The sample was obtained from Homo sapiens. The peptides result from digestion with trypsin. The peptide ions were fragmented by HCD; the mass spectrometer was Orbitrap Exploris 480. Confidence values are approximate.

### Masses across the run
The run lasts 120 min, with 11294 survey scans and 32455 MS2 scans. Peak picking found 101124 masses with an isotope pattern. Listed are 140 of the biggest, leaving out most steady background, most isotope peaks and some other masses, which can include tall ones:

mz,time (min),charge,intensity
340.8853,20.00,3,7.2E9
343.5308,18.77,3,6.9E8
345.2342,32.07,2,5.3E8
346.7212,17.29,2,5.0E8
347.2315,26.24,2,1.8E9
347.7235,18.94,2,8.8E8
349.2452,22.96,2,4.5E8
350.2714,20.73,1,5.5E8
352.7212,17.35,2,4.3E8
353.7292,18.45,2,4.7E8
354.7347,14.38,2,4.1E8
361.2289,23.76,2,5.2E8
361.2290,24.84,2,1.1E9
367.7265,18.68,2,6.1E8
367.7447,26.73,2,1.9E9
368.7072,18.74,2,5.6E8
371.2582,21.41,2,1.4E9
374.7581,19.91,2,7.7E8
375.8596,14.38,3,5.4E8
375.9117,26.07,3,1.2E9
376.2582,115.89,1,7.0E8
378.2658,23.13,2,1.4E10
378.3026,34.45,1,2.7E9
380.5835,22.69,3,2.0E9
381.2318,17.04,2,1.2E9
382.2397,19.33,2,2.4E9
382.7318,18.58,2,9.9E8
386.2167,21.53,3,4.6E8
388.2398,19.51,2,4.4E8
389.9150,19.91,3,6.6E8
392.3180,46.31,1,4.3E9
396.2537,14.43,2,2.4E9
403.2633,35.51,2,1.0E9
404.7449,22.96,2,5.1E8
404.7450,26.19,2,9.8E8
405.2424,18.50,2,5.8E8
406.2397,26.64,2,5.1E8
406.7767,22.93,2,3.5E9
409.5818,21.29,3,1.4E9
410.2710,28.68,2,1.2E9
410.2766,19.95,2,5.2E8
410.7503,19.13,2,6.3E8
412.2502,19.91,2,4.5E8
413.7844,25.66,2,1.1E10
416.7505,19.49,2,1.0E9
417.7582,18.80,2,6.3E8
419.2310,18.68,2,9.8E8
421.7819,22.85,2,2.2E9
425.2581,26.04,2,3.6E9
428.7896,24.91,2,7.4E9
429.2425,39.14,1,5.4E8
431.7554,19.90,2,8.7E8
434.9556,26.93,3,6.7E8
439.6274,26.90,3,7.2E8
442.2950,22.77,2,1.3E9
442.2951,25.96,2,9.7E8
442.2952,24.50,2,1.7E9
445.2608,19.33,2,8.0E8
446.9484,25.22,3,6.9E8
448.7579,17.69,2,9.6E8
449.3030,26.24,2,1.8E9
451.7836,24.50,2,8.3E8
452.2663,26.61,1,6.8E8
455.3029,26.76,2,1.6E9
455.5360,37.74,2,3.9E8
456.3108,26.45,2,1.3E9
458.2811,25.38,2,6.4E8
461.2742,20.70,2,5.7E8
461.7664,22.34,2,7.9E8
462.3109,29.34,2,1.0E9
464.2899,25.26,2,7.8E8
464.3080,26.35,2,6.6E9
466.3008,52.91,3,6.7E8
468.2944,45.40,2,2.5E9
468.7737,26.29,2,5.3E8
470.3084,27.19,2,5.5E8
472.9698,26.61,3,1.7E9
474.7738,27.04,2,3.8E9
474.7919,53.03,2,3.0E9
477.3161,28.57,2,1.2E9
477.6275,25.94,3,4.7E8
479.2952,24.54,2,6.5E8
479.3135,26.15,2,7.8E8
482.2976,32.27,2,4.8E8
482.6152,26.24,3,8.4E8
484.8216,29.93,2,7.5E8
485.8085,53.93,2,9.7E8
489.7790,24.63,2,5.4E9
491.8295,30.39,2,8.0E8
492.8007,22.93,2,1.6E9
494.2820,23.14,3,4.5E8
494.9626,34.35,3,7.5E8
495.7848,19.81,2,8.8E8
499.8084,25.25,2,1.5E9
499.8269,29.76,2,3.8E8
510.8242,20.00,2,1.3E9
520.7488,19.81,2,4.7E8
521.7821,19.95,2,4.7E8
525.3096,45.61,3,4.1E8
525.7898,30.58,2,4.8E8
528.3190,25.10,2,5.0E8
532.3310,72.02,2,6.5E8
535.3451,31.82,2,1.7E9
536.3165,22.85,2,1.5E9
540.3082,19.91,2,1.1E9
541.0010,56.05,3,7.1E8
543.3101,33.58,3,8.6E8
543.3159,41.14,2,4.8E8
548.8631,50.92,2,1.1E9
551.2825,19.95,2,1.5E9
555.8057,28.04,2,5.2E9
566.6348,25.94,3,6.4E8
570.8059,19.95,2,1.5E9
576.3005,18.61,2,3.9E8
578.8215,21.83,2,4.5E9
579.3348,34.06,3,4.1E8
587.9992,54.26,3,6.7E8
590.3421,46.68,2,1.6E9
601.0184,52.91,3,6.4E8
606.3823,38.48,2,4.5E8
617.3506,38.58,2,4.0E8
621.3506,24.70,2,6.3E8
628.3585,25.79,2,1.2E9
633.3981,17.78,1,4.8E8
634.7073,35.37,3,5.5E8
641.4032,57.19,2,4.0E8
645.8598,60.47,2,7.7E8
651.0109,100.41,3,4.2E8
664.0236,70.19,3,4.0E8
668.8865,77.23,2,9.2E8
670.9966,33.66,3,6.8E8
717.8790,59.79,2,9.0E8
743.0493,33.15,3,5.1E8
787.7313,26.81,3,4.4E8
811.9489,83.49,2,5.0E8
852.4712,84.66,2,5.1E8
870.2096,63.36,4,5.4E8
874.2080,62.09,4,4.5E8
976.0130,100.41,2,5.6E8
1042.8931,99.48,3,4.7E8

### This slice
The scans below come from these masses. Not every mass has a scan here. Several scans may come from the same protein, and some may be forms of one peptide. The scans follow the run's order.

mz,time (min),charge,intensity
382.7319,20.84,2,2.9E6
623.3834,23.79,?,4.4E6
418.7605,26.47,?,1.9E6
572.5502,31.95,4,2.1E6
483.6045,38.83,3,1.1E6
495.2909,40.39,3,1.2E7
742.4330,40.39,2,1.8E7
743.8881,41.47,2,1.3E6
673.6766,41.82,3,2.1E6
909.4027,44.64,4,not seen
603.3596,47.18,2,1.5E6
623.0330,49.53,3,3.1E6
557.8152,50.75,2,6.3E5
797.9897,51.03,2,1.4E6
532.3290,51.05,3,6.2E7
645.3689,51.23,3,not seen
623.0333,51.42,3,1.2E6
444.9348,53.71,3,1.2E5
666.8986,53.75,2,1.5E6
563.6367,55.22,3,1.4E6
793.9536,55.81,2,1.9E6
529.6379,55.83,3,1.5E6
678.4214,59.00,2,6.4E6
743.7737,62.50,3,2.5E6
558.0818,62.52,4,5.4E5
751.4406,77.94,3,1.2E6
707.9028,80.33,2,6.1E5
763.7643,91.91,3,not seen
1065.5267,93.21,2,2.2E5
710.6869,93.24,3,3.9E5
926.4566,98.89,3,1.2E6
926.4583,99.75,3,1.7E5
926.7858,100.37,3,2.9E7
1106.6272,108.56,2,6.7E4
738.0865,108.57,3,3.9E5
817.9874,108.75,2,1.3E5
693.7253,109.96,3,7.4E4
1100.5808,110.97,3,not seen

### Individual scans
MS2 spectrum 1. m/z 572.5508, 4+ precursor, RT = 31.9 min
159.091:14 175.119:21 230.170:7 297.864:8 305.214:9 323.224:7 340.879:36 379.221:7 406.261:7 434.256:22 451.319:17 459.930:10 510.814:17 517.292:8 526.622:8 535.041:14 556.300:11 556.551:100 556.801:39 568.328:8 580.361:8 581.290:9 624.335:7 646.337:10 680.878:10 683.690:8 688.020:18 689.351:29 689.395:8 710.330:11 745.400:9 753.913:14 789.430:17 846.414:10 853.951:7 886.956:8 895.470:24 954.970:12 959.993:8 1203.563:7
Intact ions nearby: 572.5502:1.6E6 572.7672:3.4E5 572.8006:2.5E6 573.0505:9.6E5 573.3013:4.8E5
Assignments: 175.119 = y1 +R, 297.864 = y4³⁺ +RK(tmtpro)Q, 510.814 = y5²⁺ +E, 340.879 = y5³⁺, 568.328 = y6²⁺ +D, 379.221 = y6³⁺, 689.395 = y8²⁺ +LE, 459.930 = y8³⁺, 753.913 = y9²⁺ +E, 789.430 = y10²⁺ +A, 526.622 = y10³⁺, 853.951 = y11²⁺ +E, 434.256 = b1 +(tmtpro)-E, 581.290 = b2 +M(ox), 710.330 = b3 +E, 624.335 = y7-NH3²⁺, 680.878 = y8-NH3²⁺, 745.400 = y9-NH3²⁺, 517.292 = b2-CH4SO, 646.337 = b3-CH4SO, 846.414 = b5-CH4SO, 1203.563 = b8-CH4SO, 406.261 = a1, 556.551 = precursor-CH4SO⁴⁺, 305.214 = cleaved tag, 556.801 = precursor-CH4SO⁴⁺ isotope
Likeliest peptide: (tmtpro)-EM(ox)EAELEDERK(tmtpro)QR - secure, 99%
Source protein: Myosin-9 (MYH9, P35579)

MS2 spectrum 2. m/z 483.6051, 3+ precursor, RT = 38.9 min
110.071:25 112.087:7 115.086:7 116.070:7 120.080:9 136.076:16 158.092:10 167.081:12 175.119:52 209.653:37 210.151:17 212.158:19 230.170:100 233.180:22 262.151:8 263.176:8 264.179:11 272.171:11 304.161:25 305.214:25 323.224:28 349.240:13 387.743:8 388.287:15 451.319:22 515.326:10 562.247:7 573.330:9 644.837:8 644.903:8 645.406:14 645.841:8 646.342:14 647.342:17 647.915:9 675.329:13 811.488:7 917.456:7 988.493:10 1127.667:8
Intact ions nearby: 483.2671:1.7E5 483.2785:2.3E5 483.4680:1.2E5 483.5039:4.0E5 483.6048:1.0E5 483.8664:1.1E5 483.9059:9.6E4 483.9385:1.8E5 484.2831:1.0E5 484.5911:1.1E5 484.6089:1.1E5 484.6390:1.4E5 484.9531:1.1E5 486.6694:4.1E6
Assignments: 175.119 = y1 +R, 304.161 = y2 +E, 562.247 = y4 +EQ(deam), 675.329 = y5 +L, 917.456 = y7 +LE, 988.493 = y8 +A, 323.224 = b3²⁺ +(tmtpro)-RAL, 387.743 = b4²⁺ +E, 573.330 = b7²⁺ +LEQ(deam), 158.092 = y1-NH3, 515.326 = b2-NH3, 112.087 = immonium R-NH3, 305.214 = cleaved tag
Likeliest peptide: (tmtpro)-RALELEQ(deam)ER - secure, 98%
Source protein: Moesin (MSN, P26038)

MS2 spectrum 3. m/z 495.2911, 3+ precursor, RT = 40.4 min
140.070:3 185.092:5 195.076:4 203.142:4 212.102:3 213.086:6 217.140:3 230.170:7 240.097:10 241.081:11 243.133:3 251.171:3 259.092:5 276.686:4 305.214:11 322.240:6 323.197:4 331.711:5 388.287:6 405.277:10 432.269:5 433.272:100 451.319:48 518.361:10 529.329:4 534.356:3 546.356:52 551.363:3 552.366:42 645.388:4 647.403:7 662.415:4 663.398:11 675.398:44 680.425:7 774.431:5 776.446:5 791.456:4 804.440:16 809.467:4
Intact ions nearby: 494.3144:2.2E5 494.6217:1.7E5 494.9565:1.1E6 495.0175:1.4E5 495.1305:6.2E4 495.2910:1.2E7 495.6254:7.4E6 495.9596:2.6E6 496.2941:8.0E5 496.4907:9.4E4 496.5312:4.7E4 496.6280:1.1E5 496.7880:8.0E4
Assignments: 451.319 = y1 +K(tmtpro), 552.366 = y2 +T, 276.686 = y2²⁺, 680.425 = y3 +Q, 809.467 = y4 +E, 433.272 = b1 +(tmtpro)-Q, 546.356 = b2 +I, 675.398 = b3 +E, 804.440 = b4 +E, 534.356 = y2-H2O, 662.415 = y3-H2O, 663.398 = y3-NH3, 331.711 = y3-H2O²⁺, 791.456 = y4-H2O, 529.329 = b2-NH3, 405.277 = a1, 518.361 = a2, 647.403 = a3, 776.446 = a4, 241.081 = internal EE-H2O, 243.133 = internal IE, 259.092 = internal EE, 305.214 = cleaved tag
Likeliest peptide: (tmtpro)-QIEEQTK(tmtpro) - secure, 99%
Source protein: Moesin (MSN, P26038)

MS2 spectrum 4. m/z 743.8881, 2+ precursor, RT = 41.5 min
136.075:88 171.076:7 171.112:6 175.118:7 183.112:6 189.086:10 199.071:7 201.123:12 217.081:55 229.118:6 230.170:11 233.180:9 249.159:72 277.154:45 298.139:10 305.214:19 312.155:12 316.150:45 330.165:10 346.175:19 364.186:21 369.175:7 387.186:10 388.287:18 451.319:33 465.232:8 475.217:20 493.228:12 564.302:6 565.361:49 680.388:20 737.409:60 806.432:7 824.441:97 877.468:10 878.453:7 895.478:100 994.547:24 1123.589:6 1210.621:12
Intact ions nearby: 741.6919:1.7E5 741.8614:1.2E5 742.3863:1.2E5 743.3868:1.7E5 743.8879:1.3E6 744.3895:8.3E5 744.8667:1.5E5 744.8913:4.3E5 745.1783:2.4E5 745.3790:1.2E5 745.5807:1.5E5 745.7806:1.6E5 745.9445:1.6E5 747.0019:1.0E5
Assignments: 451.319 = y1 +K(tmtpro), 565.361 = y2 +N, 680.388 = y3 +D, 737.409 = y4 +G, 824.441 = y5 +S, 895.478 = y6 +A, 994.547 = y7 +V, 1123.589 = y8 +E, 1210.621 = y9 +S, 277.154 = b2 +YL, 364.186 = b3 +S, 493.228 = b4 +E, 806.432 = y5-H2O, 877.468 = y6-H2O, 878.453 = y6-NH3, 346.175 = b3-H2O, 475.217 = b4-H2O, 249.159 = a2, 465.232 = a4, 171.112 = internal VA, 183.112 = internal LS-H2O, 189.086 = internal SE-CO, 199.071 = internal SE-H2O, 201.123 = internal LS, 217.081 = internal SE, 229.118 = internal EV, 298.139 = internal SEV-H2O, 312.155 = internal LSE-H2O, 316.150 = internal SEV, 330.165 = internal LSE, 387.186 = internal SEVA, 136.075 = immonium Y, 305.214 = cleaved tag
Likeliest peptide: YLSEVASGDNK(tmtpro) - secure, 99%
Source protein: 14-3-3 protein beta/alpha (YWHAB, P31946)

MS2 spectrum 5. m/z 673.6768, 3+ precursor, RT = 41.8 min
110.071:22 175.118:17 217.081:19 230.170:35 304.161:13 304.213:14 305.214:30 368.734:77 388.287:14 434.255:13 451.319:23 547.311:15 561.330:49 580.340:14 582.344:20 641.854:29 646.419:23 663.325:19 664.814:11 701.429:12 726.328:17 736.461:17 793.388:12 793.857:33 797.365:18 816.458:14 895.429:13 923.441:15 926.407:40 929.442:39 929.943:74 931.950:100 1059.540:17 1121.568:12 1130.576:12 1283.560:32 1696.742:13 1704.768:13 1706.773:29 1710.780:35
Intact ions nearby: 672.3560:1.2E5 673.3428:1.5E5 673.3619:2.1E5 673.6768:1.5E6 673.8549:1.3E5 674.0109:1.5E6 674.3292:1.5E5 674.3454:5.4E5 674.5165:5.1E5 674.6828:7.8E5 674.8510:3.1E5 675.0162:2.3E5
Assignments: 451.319 = y1 +K(tmtpro), 304.213 = y2²⁺ +R, 736.461 = y3 +E, 368.734 = y3²⁺, 547.311 = y6²⁺ +LED, 793.388 = y10²⁺, 434.255 = b1 +(tmtpro)-E, 726.328 = b3 +M(diox)E, 797.365 = b4 +A, 926.407 = b5 +E, 1283.560 = b8 +LED, 305.214 = cleaved tag
Likeliest peptide: (tmtpro)-EM(diox)EAELEDERK(tmtpro) - probable, 90%
Source protein: Myosin-9 (MYH9, P35579)

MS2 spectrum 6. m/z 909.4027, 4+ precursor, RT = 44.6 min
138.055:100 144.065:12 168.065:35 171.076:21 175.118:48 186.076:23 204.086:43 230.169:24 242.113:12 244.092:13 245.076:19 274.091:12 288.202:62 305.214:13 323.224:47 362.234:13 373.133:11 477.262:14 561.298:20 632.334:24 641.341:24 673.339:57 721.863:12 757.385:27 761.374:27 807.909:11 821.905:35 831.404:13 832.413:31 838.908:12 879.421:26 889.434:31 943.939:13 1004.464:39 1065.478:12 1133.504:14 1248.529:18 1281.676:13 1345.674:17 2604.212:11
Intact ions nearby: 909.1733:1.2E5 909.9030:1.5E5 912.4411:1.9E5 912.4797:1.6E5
Assignments: 175.118 = y1 +R, 288.202 = y2 +L, 561.298 = y5 +SAD, 632.334 = y6 +A, 761.374 = y7 +E, 832.413 = y8 +A, 889.434 = y9 +G, 1004.464 = y10 +N(deam), 1133.504 = y11 +E, 1248.529 = y12 +D, 1345.674 = b10, 673.339 = b10²⁺, 721.863 = b11²⁺ +P, 757.385 = b12²⁺ +A, 821.905 = b13²⁺ +E, 879.421 = b14²⁺ +N(deam), 943.939 = b15²⁺ +E, 1065.478 = b17²⁺ +QD, 1281.676 = b10-CH4SO, 244.092 = internal QD, 245.076 = internal EN(deam), 373.133 = internal N(deam)EQ, 305.214 = cleaved tag
Likeliest peptide: (tmtpro)-TAM(ox)STPHVAEPAEN(deam)EQDEQDEN(deam)GAEASADLR - probable, 85%; or (tmtpro)-TAMSTP(ox)HVAEPAEN(deam)EQDEQDEN(deam)GAEASADLR - outside chance, 10%
The site of the modification is ambiguous.
Source protein: Moesin (MSN, P26038)

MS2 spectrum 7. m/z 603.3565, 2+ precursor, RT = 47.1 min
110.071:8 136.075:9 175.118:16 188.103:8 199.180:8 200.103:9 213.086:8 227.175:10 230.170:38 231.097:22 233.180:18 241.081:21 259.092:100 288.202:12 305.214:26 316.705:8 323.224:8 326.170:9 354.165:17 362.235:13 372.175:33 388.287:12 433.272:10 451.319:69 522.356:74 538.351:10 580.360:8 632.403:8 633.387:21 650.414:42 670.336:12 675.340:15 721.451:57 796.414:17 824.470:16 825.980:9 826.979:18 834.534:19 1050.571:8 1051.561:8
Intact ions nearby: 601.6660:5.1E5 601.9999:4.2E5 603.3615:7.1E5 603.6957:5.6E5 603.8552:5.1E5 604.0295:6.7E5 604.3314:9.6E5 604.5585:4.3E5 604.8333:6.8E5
Assignments: 451.319 = y1 +K(tmtpro), 522.356 = y2 +A, 650.414 = y3 +Q, 721.451 = y4 +A, 834.534 = y5 +L, 259.092 = b2 +EE, 372.175 = b3 +I, 632.403 = y3-H2O, 633.387 = y3-NH3, 241.081 = b2-H2O, 354.165 = b3-H2O, 231.097 = a2, 199.180 = internal IL-CO, 200.103 = internal AQ, 227.175 = internal IL, 305.214 = cleaved tag
Likeliest peptide: EEILAQAK(tmtpro) - secure, 99%
Source protein: Myosin-9 (MYH9, P35579)

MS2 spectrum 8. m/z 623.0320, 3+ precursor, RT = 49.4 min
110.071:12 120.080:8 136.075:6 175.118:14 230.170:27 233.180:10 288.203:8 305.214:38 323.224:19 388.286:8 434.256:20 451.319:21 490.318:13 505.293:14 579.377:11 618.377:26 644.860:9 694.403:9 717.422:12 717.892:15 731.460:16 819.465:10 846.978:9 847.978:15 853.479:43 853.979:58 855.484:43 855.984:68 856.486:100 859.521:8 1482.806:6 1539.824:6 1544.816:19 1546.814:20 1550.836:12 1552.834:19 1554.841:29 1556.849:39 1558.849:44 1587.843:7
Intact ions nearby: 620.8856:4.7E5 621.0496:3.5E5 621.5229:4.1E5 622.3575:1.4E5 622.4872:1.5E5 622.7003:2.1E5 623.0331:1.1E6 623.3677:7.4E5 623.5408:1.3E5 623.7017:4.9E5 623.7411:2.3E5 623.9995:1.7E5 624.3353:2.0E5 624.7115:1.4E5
Assignments: 451.319 = y1 +K(tmtpro), 579.377 = y2 +Q, 694.403 = y3 +D, 717.422 = y10²⁺, 434.256 = b1 +(tmtpro)-E, 505.293 = b2 +A, 618.377 = b3 +L, 731.460 = b4 +L, 859.521 = b5 +Q, 644.860 = b9²⁺, 305.214 = cleaved tag
Likeliest peptide: (tmtpro)-EALLQASRDQK(tmtpro) - secure, 99%
Source protein: Moesin (MSN, P26038)

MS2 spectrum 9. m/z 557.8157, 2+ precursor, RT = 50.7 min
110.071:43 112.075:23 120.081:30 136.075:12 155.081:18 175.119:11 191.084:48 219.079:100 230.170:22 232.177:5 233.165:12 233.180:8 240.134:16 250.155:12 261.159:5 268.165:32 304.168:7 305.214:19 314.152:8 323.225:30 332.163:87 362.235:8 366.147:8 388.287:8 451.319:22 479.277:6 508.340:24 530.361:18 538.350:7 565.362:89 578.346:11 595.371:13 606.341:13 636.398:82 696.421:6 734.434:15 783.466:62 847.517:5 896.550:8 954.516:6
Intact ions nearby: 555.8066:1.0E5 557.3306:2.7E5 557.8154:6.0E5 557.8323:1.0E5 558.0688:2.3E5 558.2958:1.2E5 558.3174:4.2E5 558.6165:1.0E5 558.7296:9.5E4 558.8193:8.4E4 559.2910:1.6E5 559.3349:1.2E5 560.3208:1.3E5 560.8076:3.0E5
Assignments: 451.319 = y1 +K(tmtpro), 508.340 = y2 +G, 565.362 = y3 +G, 636.398 = y4 +A, 783.466 = y5 +F, 896.550 = y6 +L, 219.079 = b2 +M(ox)A, 332.163 = b3 +L, 155.081 = b2-CH4SO, 268.165 = b3-CH4SO, 314.152 = b3-H2O, 191.084 = a2, 304.168 = a3, 233.165 = internal LF-CO, 261.159 = internal LF, 120.081 = immonium F, 305.214 = cleaved tag
Likeliest peptide: M(ox)ALFAGGK(tmtpro) - secure, 99%
Source protein: Transmembrane emp24 domain-containing protein 4 (TMED4, Q7Z7H5)

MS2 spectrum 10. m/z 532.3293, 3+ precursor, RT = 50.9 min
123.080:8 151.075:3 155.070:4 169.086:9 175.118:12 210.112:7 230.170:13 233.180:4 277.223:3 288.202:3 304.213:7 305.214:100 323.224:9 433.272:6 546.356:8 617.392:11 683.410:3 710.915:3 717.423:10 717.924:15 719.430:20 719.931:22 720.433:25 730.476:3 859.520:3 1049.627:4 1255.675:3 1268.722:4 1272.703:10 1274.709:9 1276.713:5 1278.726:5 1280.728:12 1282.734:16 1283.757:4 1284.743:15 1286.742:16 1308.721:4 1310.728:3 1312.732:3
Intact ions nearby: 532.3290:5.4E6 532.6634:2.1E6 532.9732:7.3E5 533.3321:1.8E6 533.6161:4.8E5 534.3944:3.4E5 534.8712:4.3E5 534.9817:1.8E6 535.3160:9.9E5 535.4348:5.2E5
Assignments: 175.118 = y1 +R, 304.213 = y2²⁺ +K(tmtpro), 1049.627 = y6, 433.272 = b2 +(tmtpro)-GA, 546.356 = b3 +L, 617.392 = b4 +A, 730.476 = b5 +L, 859.520 = b6 +E, 719.430 = y3-NH3, 305.214 = cleaved tag
Likeliest peptide: (tmtpro)-GALALEEK(tmtpro)R - secure, 99%
Source protein: Myosin-9 (MYH9, P35579)

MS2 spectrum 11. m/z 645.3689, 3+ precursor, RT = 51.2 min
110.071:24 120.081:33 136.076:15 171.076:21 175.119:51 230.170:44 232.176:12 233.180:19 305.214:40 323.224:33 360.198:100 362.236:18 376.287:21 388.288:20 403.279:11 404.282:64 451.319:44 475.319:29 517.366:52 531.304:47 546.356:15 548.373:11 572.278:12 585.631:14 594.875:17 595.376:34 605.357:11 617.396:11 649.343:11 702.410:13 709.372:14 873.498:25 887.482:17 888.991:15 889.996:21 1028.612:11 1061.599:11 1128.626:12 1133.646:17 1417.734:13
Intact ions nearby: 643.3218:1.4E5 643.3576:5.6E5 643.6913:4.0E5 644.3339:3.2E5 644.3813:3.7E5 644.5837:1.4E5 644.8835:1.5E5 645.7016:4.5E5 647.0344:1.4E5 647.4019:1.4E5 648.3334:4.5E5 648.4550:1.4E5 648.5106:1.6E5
Assignments: 175.119 = y1 +R, 360.198 = y3 +GQ, 572.278 = y5 +PN(deam), 1061.599 = y7 +GK(tmtpro), 531.304 = y7²⁺, 1417.734 = y11, 709.372 = y11²⁺, 404.282 = b1 +(tmtpro)-V, 517.366 = b2 +L, 873.498 = b6, 376.287 = a1, 605.357 = internal N(deam)GK(tmtpro), 702.410 = internal N(deam)GK(tmtpro)P, 305.214 = cleaved tag
Likeliest peptide: (tmtpro)-VLPGSN(deam)GK(tmtpro)PN(deam)GQR - secure, 98%
Source protein: Fibronectin type III domain-containing protein 1 (FNDC1, Q4ZHG4)

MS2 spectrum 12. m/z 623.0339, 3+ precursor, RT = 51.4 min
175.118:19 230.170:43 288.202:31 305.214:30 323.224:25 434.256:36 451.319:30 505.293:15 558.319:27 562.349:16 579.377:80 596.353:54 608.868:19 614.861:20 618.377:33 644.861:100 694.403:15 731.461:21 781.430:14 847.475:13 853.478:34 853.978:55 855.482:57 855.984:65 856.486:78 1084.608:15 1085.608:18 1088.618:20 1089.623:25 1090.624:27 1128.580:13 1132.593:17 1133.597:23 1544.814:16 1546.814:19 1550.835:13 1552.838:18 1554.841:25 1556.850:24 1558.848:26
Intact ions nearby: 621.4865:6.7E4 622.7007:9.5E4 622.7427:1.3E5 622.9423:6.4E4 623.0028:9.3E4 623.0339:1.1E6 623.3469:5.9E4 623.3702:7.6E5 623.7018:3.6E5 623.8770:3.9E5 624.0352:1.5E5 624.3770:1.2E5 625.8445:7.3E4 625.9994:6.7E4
Same precursor as scan 8, but 2 min later. Recurring here: that scan's b1, b2, b3, b4, b9²⁺, y1, y2 and y3.
Assignments: 451.319 = y1 +K(tmtpro), 579.377 = y2 +Q, 694.403 = y3 +D, 434.256 = b1 +(tmtpro)-E, 505.293 = b2 +A, 618.377 = b3 +L, 731.461 = b4 +L, 644.861 = b9²⁺, 562.349 = y2-NH3, 305.214 = cleaved tag
Likeliest peptide: (tmtpro)-EALLQASRDQK(tmtpro) - secure, 99%
Source protein: Moesin (MSN, P26038)

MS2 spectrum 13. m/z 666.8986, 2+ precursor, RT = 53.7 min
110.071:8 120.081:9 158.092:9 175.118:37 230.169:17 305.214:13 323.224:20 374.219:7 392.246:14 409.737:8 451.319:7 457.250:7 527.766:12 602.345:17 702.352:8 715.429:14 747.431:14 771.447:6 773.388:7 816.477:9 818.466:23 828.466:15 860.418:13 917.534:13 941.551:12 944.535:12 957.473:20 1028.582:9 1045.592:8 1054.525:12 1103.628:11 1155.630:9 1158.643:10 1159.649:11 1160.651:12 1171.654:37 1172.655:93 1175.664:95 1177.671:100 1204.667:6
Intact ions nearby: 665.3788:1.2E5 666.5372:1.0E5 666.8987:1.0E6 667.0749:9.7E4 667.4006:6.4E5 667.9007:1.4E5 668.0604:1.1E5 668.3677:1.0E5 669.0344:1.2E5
Assignments: 175.118 = y1 +R, 771.447 = y7, 828.466 = y8 +G, 941.551 = y9 +L, 392.246 = b1 +(tmtpro)-S, 747.431 = b5, 818.466 = b6 +A, 917.534 = b7 +V, 1045.592 = b8 +Q, 158.092 = y1-NH3, 305.214 = cleaved tag
Likeliest peptide: (tmtpro)-SLGGQAVQIR - secure, 99%
Source protein: Scinderin (SCIN, Q9Y6U3)

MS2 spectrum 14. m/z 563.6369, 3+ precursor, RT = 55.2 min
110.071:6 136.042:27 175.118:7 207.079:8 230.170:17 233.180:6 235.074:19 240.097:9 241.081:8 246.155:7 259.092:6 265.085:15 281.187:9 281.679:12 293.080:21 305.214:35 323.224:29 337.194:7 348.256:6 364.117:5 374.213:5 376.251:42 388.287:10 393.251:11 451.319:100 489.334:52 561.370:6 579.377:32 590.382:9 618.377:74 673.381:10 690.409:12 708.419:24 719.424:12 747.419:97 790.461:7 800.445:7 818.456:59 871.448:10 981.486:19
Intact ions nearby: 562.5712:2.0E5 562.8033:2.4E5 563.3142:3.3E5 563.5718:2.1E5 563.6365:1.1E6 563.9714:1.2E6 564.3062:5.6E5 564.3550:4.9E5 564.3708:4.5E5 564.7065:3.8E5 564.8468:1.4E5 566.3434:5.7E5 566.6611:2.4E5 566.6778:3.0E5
Assignments: 451.319 = y1 +K(tmtpro), 579.377 = y2 +Q, 708.419 = y3 +E, 871.448 = y4 +M(diox), 376.251 = b1 +(tmtpro)-A, 489.334 = b2 +L, 618.377 = b3 +E, 747.419 = b4 +E, 818.456 = b5 +A, 981.486 = b6 +M(diox), 561.370 = y2-H2O, 281.679 = y2-NH3²⁺, 690.409 = y3-H2O, 800.445 = b5-H2O, 348.256 = a1, 590.382 = a3, 719.424 = a4, 790.461 = a5, 207.079 = internal AM(diox)-CO, 235.074 = internal AM(diox), 241.081 = internal EE-H2O, 259.092 = internal EE, 265.085 = internal M(diox)E-CO, 293.080 = internal M(diox)E, 364.117 = internal EAM(diox), 305.214 = cleaved tag
Likeliest peptide: (tmtpro)-ALEEAM(diox)EQK(tmtpro) - probable, 90%
Source protein: Myosin-9 (MYH9, P35579)

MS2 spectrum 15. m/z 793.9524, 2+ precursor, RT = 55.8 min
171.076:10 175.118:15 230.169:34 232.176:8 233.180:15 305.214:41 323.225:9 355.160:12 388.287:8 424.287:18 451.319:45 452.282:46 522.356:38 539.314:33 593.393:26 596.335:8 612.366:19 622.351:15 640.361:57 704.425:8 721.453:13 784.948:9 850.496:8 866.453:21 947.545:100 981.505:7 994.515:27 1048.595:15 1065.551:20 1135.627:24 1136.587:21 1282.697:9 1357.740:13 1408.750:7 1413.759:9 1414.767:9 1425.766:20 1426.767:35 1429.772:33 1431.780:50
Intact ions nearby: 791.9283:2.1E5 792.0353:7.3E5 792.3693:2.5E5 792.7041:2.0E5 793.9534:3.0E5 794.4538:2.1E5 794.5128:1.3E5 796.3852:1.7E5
Assignments: 451.319 = y1 +K(tmtpro), 522.356 = y2 +A, 593.393 = y3 +A, 721.453 = y4 +Q, 850.496 = y5 +E, 947.545 = y6 +P, 1048.595 = y7 +T, 1135.627 = y8 +S, 452.282 = b1 +(tmtpro)-F, 539.314 = b2 +S, 640.361 = b3 +T, 866.453 = b5 +PE, 994.515 = b6 +Q, 1065.551 = b7 +A, 1136.587 = b8 +A, 704.425 = y4-NH3, 622.351 = b3-H2O, 424.287 = a1, 612.366 = a3, 784.948 = precursor-H2O²⁺, 355.160 = internal PEQ, 305.214 = cleaved tag
Likeliest peptide: (tmtpro)-FSTPEQAAK(tmtpro) - secure, 99%
Source protein: Heterogeneous nuclear ribonucleoprotein L (HNRNPL, P14866)

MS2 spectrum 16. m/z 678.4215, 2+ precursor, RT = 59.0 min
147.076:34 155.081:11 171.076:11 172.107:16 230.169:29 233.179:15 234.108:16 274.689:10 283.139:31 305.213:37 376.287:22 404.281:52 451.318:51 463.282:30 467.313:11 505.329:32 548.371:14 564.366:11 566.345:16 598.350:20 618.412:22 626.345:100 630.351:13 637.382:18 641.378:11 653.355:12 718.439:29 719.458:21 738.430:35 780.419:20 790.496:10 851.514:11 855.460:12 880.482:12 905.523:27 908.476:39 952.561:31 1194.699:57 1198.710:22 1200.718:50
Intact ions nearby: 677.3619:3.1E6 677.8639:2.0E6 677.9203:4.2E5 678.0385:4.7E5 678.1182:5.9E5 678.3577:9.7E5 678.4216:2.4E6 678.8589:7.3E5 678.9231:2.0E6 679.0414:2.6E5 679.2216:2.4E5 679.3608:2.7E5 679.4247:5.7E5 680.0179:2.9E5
Assignments: 451.318 = y1 +K(tmtpro), 566.345 = y2 +D, 637.382 = y3 +A, 738.430 = y4 +T, 851.514 = y5 +I, 952.561 = y6 +T, 404.281 = b1 +(tmtpro)-V, 505.329 = b2 +T, 618.412 = b3 +I, 719.458 = b4 +T, 790.496 = b5 +A, 905.523 = b6 +D, 376.287 = a1, 305.213 = cleaved tag
Likeliest peptide: (tmtpro)-VTITADK(tmtpro) - uncertain, 50%; or (tmtpro)-VTLTADK(tmtpro) - uncertain, 50%
These differ only by I and L, which have the same mass.
Source protein: Immunoglobulin heavy variable 1-69 (IGHV1-69, P01742) (or a close relative)

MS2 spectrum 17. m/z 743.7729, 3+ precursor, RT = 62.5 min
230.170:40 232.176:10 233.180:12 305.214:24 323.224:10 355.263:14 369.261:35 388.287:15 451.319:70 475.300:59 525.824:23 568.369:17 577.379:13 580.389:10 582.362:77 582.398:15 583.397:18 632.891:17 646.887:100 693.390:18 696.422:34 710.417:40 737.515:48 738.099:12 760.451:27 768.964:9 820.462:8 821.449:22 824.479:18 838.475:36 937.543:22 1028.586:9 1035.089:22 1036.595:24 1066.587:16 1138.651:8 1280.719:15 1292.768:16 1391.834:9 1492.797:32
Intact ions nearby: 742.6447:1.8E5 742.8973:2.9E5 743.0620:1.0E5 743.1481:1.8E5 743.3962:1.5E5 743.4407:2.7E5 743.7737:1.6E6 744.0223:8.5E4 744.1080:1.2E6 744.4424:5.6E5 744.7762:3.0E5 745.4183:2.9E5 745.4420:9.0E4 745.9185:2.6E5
Assignments: 451.319 = y1 +K(tmtpro), 582.362 = y2 +M, 710.417 = y3 +Q, 838.475 = y4 +Q, 937.543 = y5 +V, 1066.587 = y6 +E, 1280.719 = y8 +TI, 1492.797 = y10 +PD, 737.515 = b1 +(tmtpro)-K(tmtpro), 369.261 = b1²⁺, 475.300 = b3²⁺ +PD, 525.824 = b4²⁺ +T, 1292.768 = b6 +IE, 646.887 = b6²⁺, 1391.834 = b7 +V, 696.422 = b7²⁺, 760.451 = b8²⁺ +Q, 824.479 = b9²⁺ +Q, 693.390 = y3-NH3, 820.462 = y4-H2O, 821.449 = y4-NH3, 738.099 = precursor-NH3³⁺, 305.214 = cleaved tag
Likeliest peptide: (tmtpro)-K(tmtpro)PDTIEVQQMK(tmtpro) - secure, 99%
Source protein: Moesin (MSN, P26038) (or a close relative)

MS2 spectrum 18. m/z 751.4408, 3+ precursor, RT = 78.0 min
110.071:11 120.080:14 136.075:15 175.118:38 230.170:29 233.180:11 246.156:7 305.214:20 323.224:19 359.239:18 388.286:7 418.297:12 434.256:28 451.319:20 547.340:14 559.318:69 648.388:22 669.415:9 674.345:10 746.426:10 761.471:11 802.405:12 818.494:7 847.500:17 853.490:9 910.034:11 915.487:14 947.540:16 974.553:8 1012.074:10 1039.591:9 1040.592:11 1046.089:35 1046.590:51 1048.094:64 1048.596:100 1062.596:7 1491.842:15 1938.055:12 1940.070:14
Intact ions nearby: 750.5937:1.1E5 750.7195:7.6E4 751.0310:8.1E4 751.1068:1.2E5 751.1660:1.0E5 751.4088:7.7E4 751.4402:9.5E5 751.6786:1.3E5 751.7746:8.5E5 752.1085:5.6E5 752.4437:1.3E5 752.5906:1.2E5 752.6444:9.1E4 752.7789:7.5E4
Assignments: 175.118 = y1 +R, 246.156 = y2 +A, 359.239 = y3 +I, 559.318 = y5 +AE, 674.345 = y6 +D, 802.405 = y7 +Q, 915.487 = y8 +L, 1491.842 = y11 +GSK(tmtpro), 746.426 = y11²⁺, 853.490 = y13²⁺ +TI, 910.034 = y14²⁺ +L, 434.256 = b1 +(tmtpro)-E, 547.340 = b2 +L, 648.388 = b3 +T, 761.471 = b4 +I, 818.494 = b5 +G, 669.415 = b7²⁺ +SK(tmtpro), 847.500 = b10²⁺ +LQD, 947.540 = b12²⁺ +AE, 1039.591 = b14²⁺ +IA, 305.214 = cleaved tag
Likeliest peptide: (tmtpro)-ELTIGSK(tmtpro)LQDAEIAR - secure, 99%
Source protein: Protein S100-A6 (S100A6, P06703)

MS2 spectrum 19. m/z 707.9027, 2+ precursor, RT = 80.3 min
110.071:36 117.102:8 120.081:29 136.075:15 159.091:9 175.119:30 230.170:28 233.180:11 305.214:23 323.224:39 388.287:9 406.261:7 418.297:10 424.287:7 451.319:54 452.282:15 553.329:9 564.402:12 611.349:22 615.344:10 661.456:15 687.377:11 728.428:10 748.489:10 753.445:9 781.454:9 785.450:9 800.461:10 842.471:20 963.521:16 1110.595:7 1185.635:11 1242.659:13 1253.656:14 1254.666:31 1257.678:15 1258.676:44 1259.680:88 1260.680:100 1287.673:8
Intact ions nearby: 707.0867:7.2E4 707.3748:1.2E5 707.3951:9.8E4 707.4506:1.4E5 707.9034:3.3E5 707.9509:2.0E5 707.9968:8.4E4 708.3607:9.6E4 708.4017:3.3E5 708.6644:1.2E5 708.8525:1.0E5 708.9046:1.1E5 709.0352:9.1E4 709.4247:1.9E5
Assignments: 175.119 = y1 +R, 687.377 = y7, 800.461 = y8 +L, 963.521 = y9 +Y, 452.282 = b1 +(tmtpro)-F, 615.344 = b2 +Y, 728.428 = b3 +L, 785.450 = b4 +G, 842.471 = b5 +G, 424.287 = a1, 120.081 = immonium F, 136.075 = immonium Y, 305.214 = cleaved tag
Likeliest peptide: (tmtpro)-FYLGGPTSIR - secure, 99%
Source protein: Sorting and assembly machinery component 50 homolog (SAMM50, Q9Y512)

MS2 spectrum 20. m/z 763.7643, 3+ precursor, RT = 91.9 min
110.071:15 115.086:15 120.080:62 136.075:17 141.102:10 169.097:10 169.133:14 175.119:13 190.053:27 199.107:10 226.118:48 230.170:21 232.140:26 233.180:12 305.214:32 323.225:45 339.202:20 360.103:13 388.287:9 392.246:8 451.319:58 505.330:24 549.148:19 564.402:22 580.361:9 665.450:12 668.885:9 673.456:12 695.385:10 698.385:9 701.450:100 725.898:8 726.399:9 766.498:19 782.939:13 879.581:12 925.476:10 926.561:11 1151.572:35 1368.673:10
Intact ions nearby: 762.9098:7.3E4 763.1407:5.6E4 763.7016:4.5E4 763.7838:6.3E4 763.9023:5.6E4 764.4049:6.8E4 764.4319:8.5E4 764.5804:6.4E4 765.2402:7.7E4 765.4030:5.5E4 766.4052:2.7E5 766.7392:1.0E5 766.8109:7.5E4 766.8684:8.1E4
Assignments: 451.319 = y1 +K(tmtpro), 580.361 = y2 +E, 695.385 = y3 +D, 925.476 = y5 +TE, 1151.572 = y7 +PE, 392.246 = b1 +(tmtpro)-S, 505.330 = b2 +L, 701.450 = b4 +PV, 926.561 = b6 +PQ, 673.456 = a4, 339.202 = internal PQL, 305.214 = cleaved tag
Likeliest peptide: (tmtpro)-SLPVPQLVPETEDEK(tmtpro) - secure, 99%
Source protein: Cytosolic acyl coenzyme A thioester hydrolase (ACOT7, O00154)

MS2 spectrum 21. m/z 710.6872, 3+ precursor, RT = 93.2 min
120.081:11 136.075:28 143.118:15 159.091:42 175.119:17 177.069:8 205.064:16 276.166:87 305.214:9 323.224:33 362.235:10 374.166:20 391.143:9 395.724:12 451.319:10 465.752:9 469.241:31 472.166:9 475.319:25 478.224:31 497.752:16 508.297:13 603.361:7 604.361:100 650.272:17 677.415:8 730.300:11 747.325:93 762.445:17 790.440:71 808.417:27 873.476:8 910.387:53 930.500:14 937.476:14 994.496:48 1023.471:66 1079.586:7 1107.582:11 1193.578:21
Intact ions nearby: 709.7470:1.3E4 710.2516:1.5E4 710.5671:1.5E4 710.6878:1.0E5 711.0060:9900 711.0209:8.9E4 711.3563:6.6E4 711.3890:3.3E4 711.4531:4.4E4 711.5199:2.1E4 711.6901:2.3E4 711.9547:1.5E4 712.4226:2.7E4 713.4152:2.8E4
Assignments: 175.119 = y1 +R, 276.166 = y2 +T, 478.224 = y4 +SD, 650.272 = y6 +GD, 747.325 = y7 +P, 374.166 = y7²⁺, 910.387 = y8 +Y, 1023.471 = y9 +I, 1193.578 = y11 +GI, 362.235 = b1 +(tmtpro)-G, 475.319 = b2 +L, 604.361 = b3 +E, 790.440 = b4 +W, 937.476 = b5 +M(ox), 994.496 = b6 +G, 1107.582 = b7 +I, 730.300 = y7-NH3, 873.476 = b5-CH4SO, 930.500 = b6-CH4SO, 762.445 = a4, 1079.586 = a7, 177.069 = internal M(ox)G-CO, 205.064 = internal M(ox)G, 391.143 = internal WM(ox)G, 472.166 = internal PGDSD, 136.075 = immonium Y, 159.091 = immonium W, 305.214 = cleaved tag
Likeliest peptide: (tmtpro)-GLEWM(ox)GIIYPGDSDTR - secure, 99%
Source protein: Immunoglobulin heavy variable 5-51 (IGHV5-51, A0A0C4DH38)

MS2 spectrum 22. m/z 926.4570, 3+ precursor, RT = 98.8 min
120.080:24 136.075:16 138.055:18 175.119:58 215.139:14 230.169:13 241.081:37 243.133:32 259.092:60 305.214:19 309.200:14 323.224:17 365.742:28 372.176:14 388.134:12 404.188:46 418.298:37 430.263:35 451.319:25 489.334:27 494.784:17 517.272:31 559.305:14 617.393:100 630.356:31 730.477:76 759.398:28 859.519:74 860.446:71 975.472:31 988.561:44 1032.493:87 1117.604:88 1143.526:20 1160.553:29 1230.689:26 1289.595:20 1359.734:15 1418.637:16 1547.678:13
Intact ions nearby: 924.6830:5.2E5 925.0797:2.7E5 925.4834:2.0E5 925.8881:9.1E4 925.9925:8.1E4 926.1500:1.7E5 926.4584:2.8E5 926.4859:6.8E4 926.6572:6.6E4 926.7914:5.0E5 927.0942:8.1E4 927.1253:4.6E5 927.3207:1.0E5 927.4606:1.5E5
Assignments: 175.119 = y1 +R, 404.188 = y3 +ND, 517.272 = y4 +I, 630.356 = y5 +L, 759.398 = y6 +E, 860.446 = y7 +T, 975.472 = y8 +N(deam), 1032.493 = y9 +G, 1160.553 = y10 +Q, 1289.595 = y11 +E, 1418.637 = y12 +E, 1547.678 = y13 +E, 418.298 = b1 +(tmtpro)-I, 489.334 = b2 +A, 617.393 = b3 +Q, 730.477 = b4 +L, 859.519 = b5 +E, 988.561 = b6 +E, 1117.604 = b7 +E, 1230.689 = b8 +L, 1359.734 = b9 +E, 1143.526 = y10-NH3, 215.139 = internal LE-CO, 241.081 = internal EE-H2O, 243.133 = internal LE, 259.092 = internal EE, 372.176 = internal LEE, 388.134 = internal EEE, 305.214 = cleaved tag
Likeliest peptide: (tmtpro)-IAQLEEELEEEQGN(deam)TELINDR - secure, 99%
Source protein: Myosin-9 (MYH9, P35579)

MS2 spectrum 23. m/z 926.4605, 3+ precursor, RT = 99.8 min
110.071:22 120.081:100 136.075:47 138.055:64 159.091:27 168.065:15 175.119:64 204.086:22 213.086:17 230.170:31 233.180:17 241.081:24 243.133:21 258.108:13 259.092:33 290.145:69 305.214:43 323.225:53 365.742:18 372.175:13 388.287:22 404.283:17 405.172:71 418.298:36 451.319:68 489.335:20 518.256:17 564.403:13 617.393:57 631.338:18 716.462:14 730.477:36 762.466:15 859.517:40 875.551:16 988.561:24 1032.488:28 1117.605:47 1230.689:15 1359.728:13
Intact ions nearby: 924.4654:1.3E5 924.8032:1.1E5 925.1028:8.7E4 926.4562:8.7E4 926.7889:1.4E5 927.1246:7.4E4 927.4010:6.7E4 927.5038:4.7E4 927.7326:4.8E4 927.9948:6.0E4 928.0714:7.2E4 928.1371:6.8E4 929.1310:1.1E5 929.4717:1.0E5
Same precursor as scan 22. A modification may sit on another residue here, which would move the fragments between the two sites. Recurring here: that scan's b4, b5, b6, b7, b8, b9, y1 and y9.
Assignments: 175.119 = y1 +R, 290.145 = y2 +D, 405.172 = y3 +N(deam), 518.256 = y4 +I, 631.338 = y5 +L, 1032.488 = y9, 418.298 = b1 +(tmtpro)-I, 489.335 = b2 +A, 617.393 = b3 +Q, 730.477 = b4 +L, 859.517 = b5 +E, 988.561 = b6 +E, 1117.605 = b7 +E, 1230.689 = b8 +L, 1359.728 = b9 +E, 241.081 = internal EE-H2O, 243.133 = internal LE, 258.108 = internal EQ, 259.092 = internal EE, 372.175 = internal LEE, 305.214 = cleaved tag
Likeliest peptide: (tmtpro)-IAQLEEELEEEQGNTELIN(deam)DR - secure, 99%
Source protein: Myosin-9 (MYH9, P35579)

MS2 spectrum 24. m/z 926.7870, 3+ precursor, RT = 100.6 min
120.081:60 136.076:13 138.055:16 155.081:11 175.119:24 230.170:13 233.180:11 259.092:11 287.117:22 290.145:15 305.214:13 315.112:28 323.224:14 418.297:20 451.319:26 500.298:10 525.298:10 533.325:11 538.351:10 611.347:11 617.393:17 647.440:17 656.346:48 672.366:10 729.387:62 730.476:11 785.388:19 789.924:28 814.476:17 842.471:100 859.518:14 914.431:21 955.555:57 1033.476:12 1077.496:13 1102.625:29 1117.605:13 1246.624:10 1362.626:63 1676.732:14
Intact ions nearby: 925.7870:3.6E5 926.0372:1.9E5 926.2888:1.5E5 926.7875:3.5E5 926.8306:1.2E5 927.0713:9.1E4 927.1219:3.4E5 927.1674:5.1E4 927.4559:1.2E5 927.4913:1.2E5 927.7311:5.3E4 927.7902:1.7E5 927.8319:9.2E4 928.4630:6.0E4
Compared with scan 23, this peptide measures about 0.98 Da heavier. The peaks in common include that scan's b1, b3, b4, b5, b7, y1 and y2. Moved by the same mass: that scan's y9 to 1033.476.
Assignments: 175.119 = y1 +R, 290.145 = y2 +D, 1033.476 = y9, 418.297 = b1 +(tmtpro)-I, 617.393 = b3 +AQ, 730.476 = b4 +L, 859.518 = b5 +E, 1117.605 = b7 +EE, 305.214 = cleaved tag
Likeliest peptide: (tmtpro)-IAQLEEELEEEQGN(deam)TELIN(deam)DR - favoured, 70%; or anything else - outside chance, 30%
Source protein: Myosin-9 (MYH9, P35579), if the peptide is right

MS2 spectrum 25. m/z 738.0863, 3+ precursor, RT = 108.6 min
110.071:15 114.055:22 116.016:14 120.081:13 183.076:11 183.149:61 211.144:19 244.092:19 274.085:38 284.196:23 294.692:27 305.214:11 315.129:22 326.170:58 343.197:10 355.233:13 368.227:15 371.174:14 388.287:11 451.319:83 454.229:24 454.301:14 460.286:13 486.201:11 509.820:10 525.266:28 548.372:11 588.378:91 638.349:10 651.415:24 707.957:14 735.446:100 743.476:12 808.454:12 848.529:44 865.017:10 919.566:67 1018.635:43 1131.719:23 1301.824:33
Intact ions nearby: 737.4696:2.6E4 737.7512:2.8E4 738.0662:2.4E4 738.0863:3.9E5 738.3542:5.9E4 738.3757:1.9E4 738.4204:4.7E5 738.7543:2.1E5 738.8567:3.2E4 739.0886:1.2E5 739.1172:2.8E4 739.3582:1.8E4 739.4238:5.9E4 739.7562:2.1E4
Assignments: 451.319 = y1 +K(tmtpro), 588.378 = y2 +H, 294.692 = y2²⁺, 735.446 = y3 +F, 368.227 = y3²⁺, 848.529 = y4 +I, 919.566 = y5 +A, 460.286 = y5²⁺, 1018.635 = y6 +V, 509.820 = y6²⁺, 1131.719 = y7 +L, 1301.824 = y9 +GL, 651.415 = y9²⁺, 707.957 = y10²⁺ +I, 743.476 = y11²⁺ +A, 865.017 = y13²⁺ +DQ, 114.055 = b1 +(ac)-A, 274.085 = b2 +C(cam), 183.149 = internal PL-CO, 211.144 = internal PL, 244.092 = internal DQ, 284.196 = internal IGL, 315.129 = internal DQA, 326.170 = internal PLD, 355.233 = internal AIGL, 371.174 = internal C(cam)PL, 454.229 = internal PLDQ, 486.201 = internal C(cam)PLD, 525.266 = internal PLDQA, 638.349 = internal PLDQAI, 110.071 = immonium H, 120.081 = immonium F, 305.214 = cleaved tag
Likeliest peptide: (ac)-AC(cam)PLDQAIGLLVAIFHK(tmtpro) - secure, 99%
Source protein: Protein S100-A6 (S100A6, P06703)

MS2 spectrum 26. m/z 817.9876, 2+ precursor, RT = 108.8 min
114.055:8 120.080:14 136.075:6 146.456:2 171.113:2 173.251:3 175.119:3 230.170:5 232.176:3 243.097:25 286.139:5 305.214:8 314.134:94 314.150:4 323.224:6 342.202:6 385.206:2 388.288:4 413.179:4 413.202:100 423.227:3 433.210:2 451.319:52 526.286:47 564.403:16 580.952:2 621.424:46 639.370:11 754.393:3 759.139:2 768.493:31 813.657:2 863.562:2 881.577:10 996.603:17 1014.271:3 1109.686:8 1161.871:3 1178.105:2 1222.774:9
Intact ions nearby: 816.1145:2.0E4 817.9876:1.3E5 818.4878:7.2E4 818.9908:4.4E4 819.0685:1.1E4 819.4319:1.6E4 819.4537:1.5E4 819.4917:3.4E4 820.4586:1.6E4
Assignments: 451.319 = y1 +K(tmtpro), 564.403 = y2 +L, 621.424 = y3 +G, 768.493 = y4 +F, 881.577 = y5 +L, 996.603 = y6 +D, 1109.686 = y7 +I, 1222.774 = y8 +L, 114.055 = b1 +(ac)-A, 243.097 = b2 +E, 314.134 = b3 +A, 413.202 = b4 +V, 526.286 = b5 +L, 639.370 = b6 +I, 754.393 = b7 +D, 286.139 = a3, 385.206 = a4, 171.113 = internal AV, 342.202 = internal LID, 433.210 = internal DLFG, 120.080 = immonium F, 305.214 = cleaved tag
Likeliest peptide: (ac)-AEAVLIDLFGLK(tmtpro) - secure, 99%
Source protein: Purine nucleoside phosphorylase LACC1 (LACC1, Q8IV20)

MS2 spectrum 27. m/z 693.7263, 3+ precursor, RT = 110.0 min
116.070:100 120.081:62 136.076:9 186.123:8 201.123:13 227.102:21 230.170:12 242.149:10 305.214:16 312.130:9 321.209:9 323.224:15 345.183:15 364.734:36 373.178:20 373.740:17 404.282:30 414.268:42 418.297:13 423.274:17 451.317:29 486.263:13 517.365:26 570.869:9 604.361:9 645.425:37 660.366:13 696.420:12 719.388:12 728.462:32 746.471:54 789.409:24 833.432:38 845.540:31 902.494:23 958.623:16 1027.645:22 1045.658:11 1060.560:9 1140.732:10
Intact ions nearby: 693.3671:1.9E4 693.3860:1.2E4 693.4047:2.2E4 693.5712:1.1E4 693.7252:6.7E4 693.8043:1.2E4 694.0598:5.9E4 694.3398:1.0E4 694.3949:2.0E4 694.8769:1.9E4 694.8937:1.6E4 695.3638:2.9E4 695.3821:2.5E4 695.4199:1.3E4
Assignments: 116.070 = y1 +P, 404.282 = b1 +(tmtpro)-V, 517.365 = b2 +L, 645.425 = b3 +Q, 746.471 = b4 +T, 845.540 = b5 +V, 958.623 = b6 +L, 1045.658 = b7 +S, 227.102 = y2-H2O, 728.462 = b4-H2O, 1027.645 = b7-H2O, 1140.732 = b8-H2O, 201.123 = internal TV, 242.149 = internal LQ, 120.081 = immonium F, 305.214 = cleaved tag
Likeliest peptide: (tmtpro)-VLQTVLSLIQNSFSEP - secure, 99%
Source protein: UMP-CMP kinase 2, mitochondrial (CMPK2, Q5EBM0)

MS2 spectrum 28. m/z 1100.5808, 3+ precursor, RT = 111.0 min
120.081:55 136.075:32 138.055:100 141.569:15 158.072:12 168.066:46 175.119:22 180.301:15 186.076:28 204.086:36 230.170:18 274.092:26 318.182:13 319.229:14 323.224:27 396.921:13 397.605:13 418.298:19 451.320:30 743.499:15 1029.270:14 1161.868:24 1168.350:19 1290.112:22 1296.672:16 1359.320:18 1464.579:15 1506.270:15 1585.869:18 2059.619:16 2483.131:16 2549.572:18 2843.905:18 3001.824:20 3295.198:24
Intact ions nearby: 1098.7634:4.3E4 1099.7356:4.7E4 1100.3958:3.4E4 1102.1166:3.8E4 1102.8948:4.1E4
Assignments: none made
Likeliest peptide: none found

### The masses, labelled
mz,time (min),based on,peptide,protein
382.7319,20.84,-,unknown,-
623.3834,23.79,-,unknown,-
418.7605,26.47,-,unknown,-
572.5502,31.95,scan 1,(tmtpro)-EM(ox)EAELEDERK(tmtpro)QR,MYH9
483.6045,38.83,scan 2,(tmtpro)-RALELEQ(deam)ER,MSN
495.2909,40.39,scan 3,(tmtpro)-QIEEQTK(tmtpro),MSN
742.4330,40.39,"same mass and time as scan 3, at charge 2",(tmtpro)-QIEEQTK(tmtpro),MSN
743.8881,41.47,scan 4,YLSEVASGDNK(tmtpro),YWHAB
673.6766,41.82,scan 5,(tmtpro)-EM(diox)EAELEDERK(tmtpro),MYH9
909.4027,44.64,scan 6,(tmtpro)-TAM(ox)STPHVAEPAEN(deam)EQDEQDEN(deam)GAEASADLR (site uncertain),MSN
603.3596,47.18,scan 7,EEILAQAK(tmtpro),MYH9
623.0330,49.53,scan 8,(tmtpro)-EALLQASRDQK(tmtpro),MSN
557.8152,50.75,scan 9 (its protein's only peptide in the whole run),M(ox)ALFAGGK(tmtpro),TMED4 (rests on one peptide)
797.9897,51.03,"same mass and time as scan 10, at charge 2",(tmtpro)-GALALEEK(tmtpro)R,MYH9
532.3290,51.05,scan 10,(tmtpro)-GALALEEK(tmtpro)R,MYH9
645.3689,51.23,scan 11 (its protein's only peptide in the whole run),(tmtpro)-VLPGSN(deam)GK(tmtpro)PN(deam)GQR,FNDC1 (rests on one peptide)
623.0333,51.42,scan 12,(tmtpro)-EALLQASRDQK(tmtpro),MSN
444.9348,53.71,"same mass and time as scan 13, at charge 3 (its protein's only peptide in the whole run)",(tmtpro)-SLGGQAVQIR,SCIN (rests on one peptide)
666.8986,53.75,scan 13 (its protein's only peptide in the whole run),(tmtpro)-SLGGQAVQIR,SCIN (rests on one peptide)
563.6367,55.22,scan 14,(tmtpro)-ALEEAM(diox)EQK(tmtpro),MYH9
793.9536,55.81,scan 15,(tmtpro)-FSTPEQAAK(tmtpro),HNRNPL
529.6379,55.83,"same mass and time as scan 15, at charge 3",(tmtpro)-FSTPEQAAK(tmtpro),HNRNPL
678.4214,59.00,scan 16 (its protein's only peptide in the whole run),(tmtpro)-VTITADK(tmtpro) (I or L uncertain),IGHV1-69 (or a close relative) (rests on one peptide)
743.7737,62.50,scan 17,(tmtpro)-K(tmtpro)PDTIEVQQMK(tmtpro),MSN (or a close relative)
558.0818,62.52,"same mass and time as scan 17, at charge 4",(tmtpro)-K(tmtpro)PDTIEVQQMK(tmtpro),MSN (or a close relative)
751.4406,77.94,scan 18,(tmtpro)-ELTIGSK(tmtpro)LQDAEIAR,S100A6
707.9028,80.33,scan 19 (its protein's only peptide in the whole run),(tmtpro)-FYLGGPTSIR,SAMM50 (rests on one peptide)
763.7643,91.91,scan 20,(tmtpro)-SLPVPQLVPETEDEK(tmtpro),ACOT7
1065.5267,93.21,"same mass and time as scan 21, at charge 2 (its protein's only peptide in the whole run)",(tmtpro)-GLEWM(ox)GIIYPGDSDTR,IGHV5-51 (rests on one peptide)
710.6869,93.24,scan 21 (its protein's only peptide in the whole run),(tmtpro)-GLEWM(ox)GIIYPGDSDTR,IGHV5-51 (rests on one peptide)
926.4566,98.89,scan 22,(tmtpro)-IAQLEEELEEEQGN(deam)TELINDR,MYH9
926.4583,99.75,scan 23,(tmtpro)-IAQLEEELEEEQGNTELIN(deam)DR,MYH9
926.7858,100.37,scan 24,(tmtpro)-IAQLEEELEEEQGN(deam)TELIN(deam)DR (uncertain),"MYH9, if the peptide is right"
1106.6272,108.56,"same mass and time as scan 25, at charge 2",(ac)-AC(cam)PLDQAIGLLVAIFHK(tmtpro),S100A6
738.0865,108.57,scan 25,(ac)-AC(cam)PLDQAIGLLVAIFHK(tmtpro),S100A6
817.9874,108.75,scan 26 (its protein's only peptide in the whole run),(ac)-AEAVLIDLFGLK(tmtpro),LACC1 (rests on one peptide)
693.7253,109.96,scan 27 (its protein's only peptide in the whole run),(tmtpro)-VLQTVLSLIQNSFSEP,CMPK2 (rests on one peptide)
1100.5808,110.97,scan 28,unknown,-

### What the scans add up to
- Scans 1, 5, 7, 10, 14, 22 and 23: 6 peptides of Myosin-9 (MYH9, P35579). These scans cover residues 1484-1492, 1593-1605, 1662-1669, 1717-1725 and 1731-1751 of its 1960 residues. Scan 24 may belong here too.
- Scans 2, 3, 6, 8, 12 and 17: 5 peptides of Moesin (MSN, P26038). These scans cover residues 296-306, 353-359, 371-379, 401-411 and 465-495 of its 577 residues. 1 of the peptides could also come from a close relative.
- Scans 18 and 25: 2 peptides of Protein S100-A6 (S100A6, P06703). These scans cover residues 2-18 and 41-55 of its 90 residues.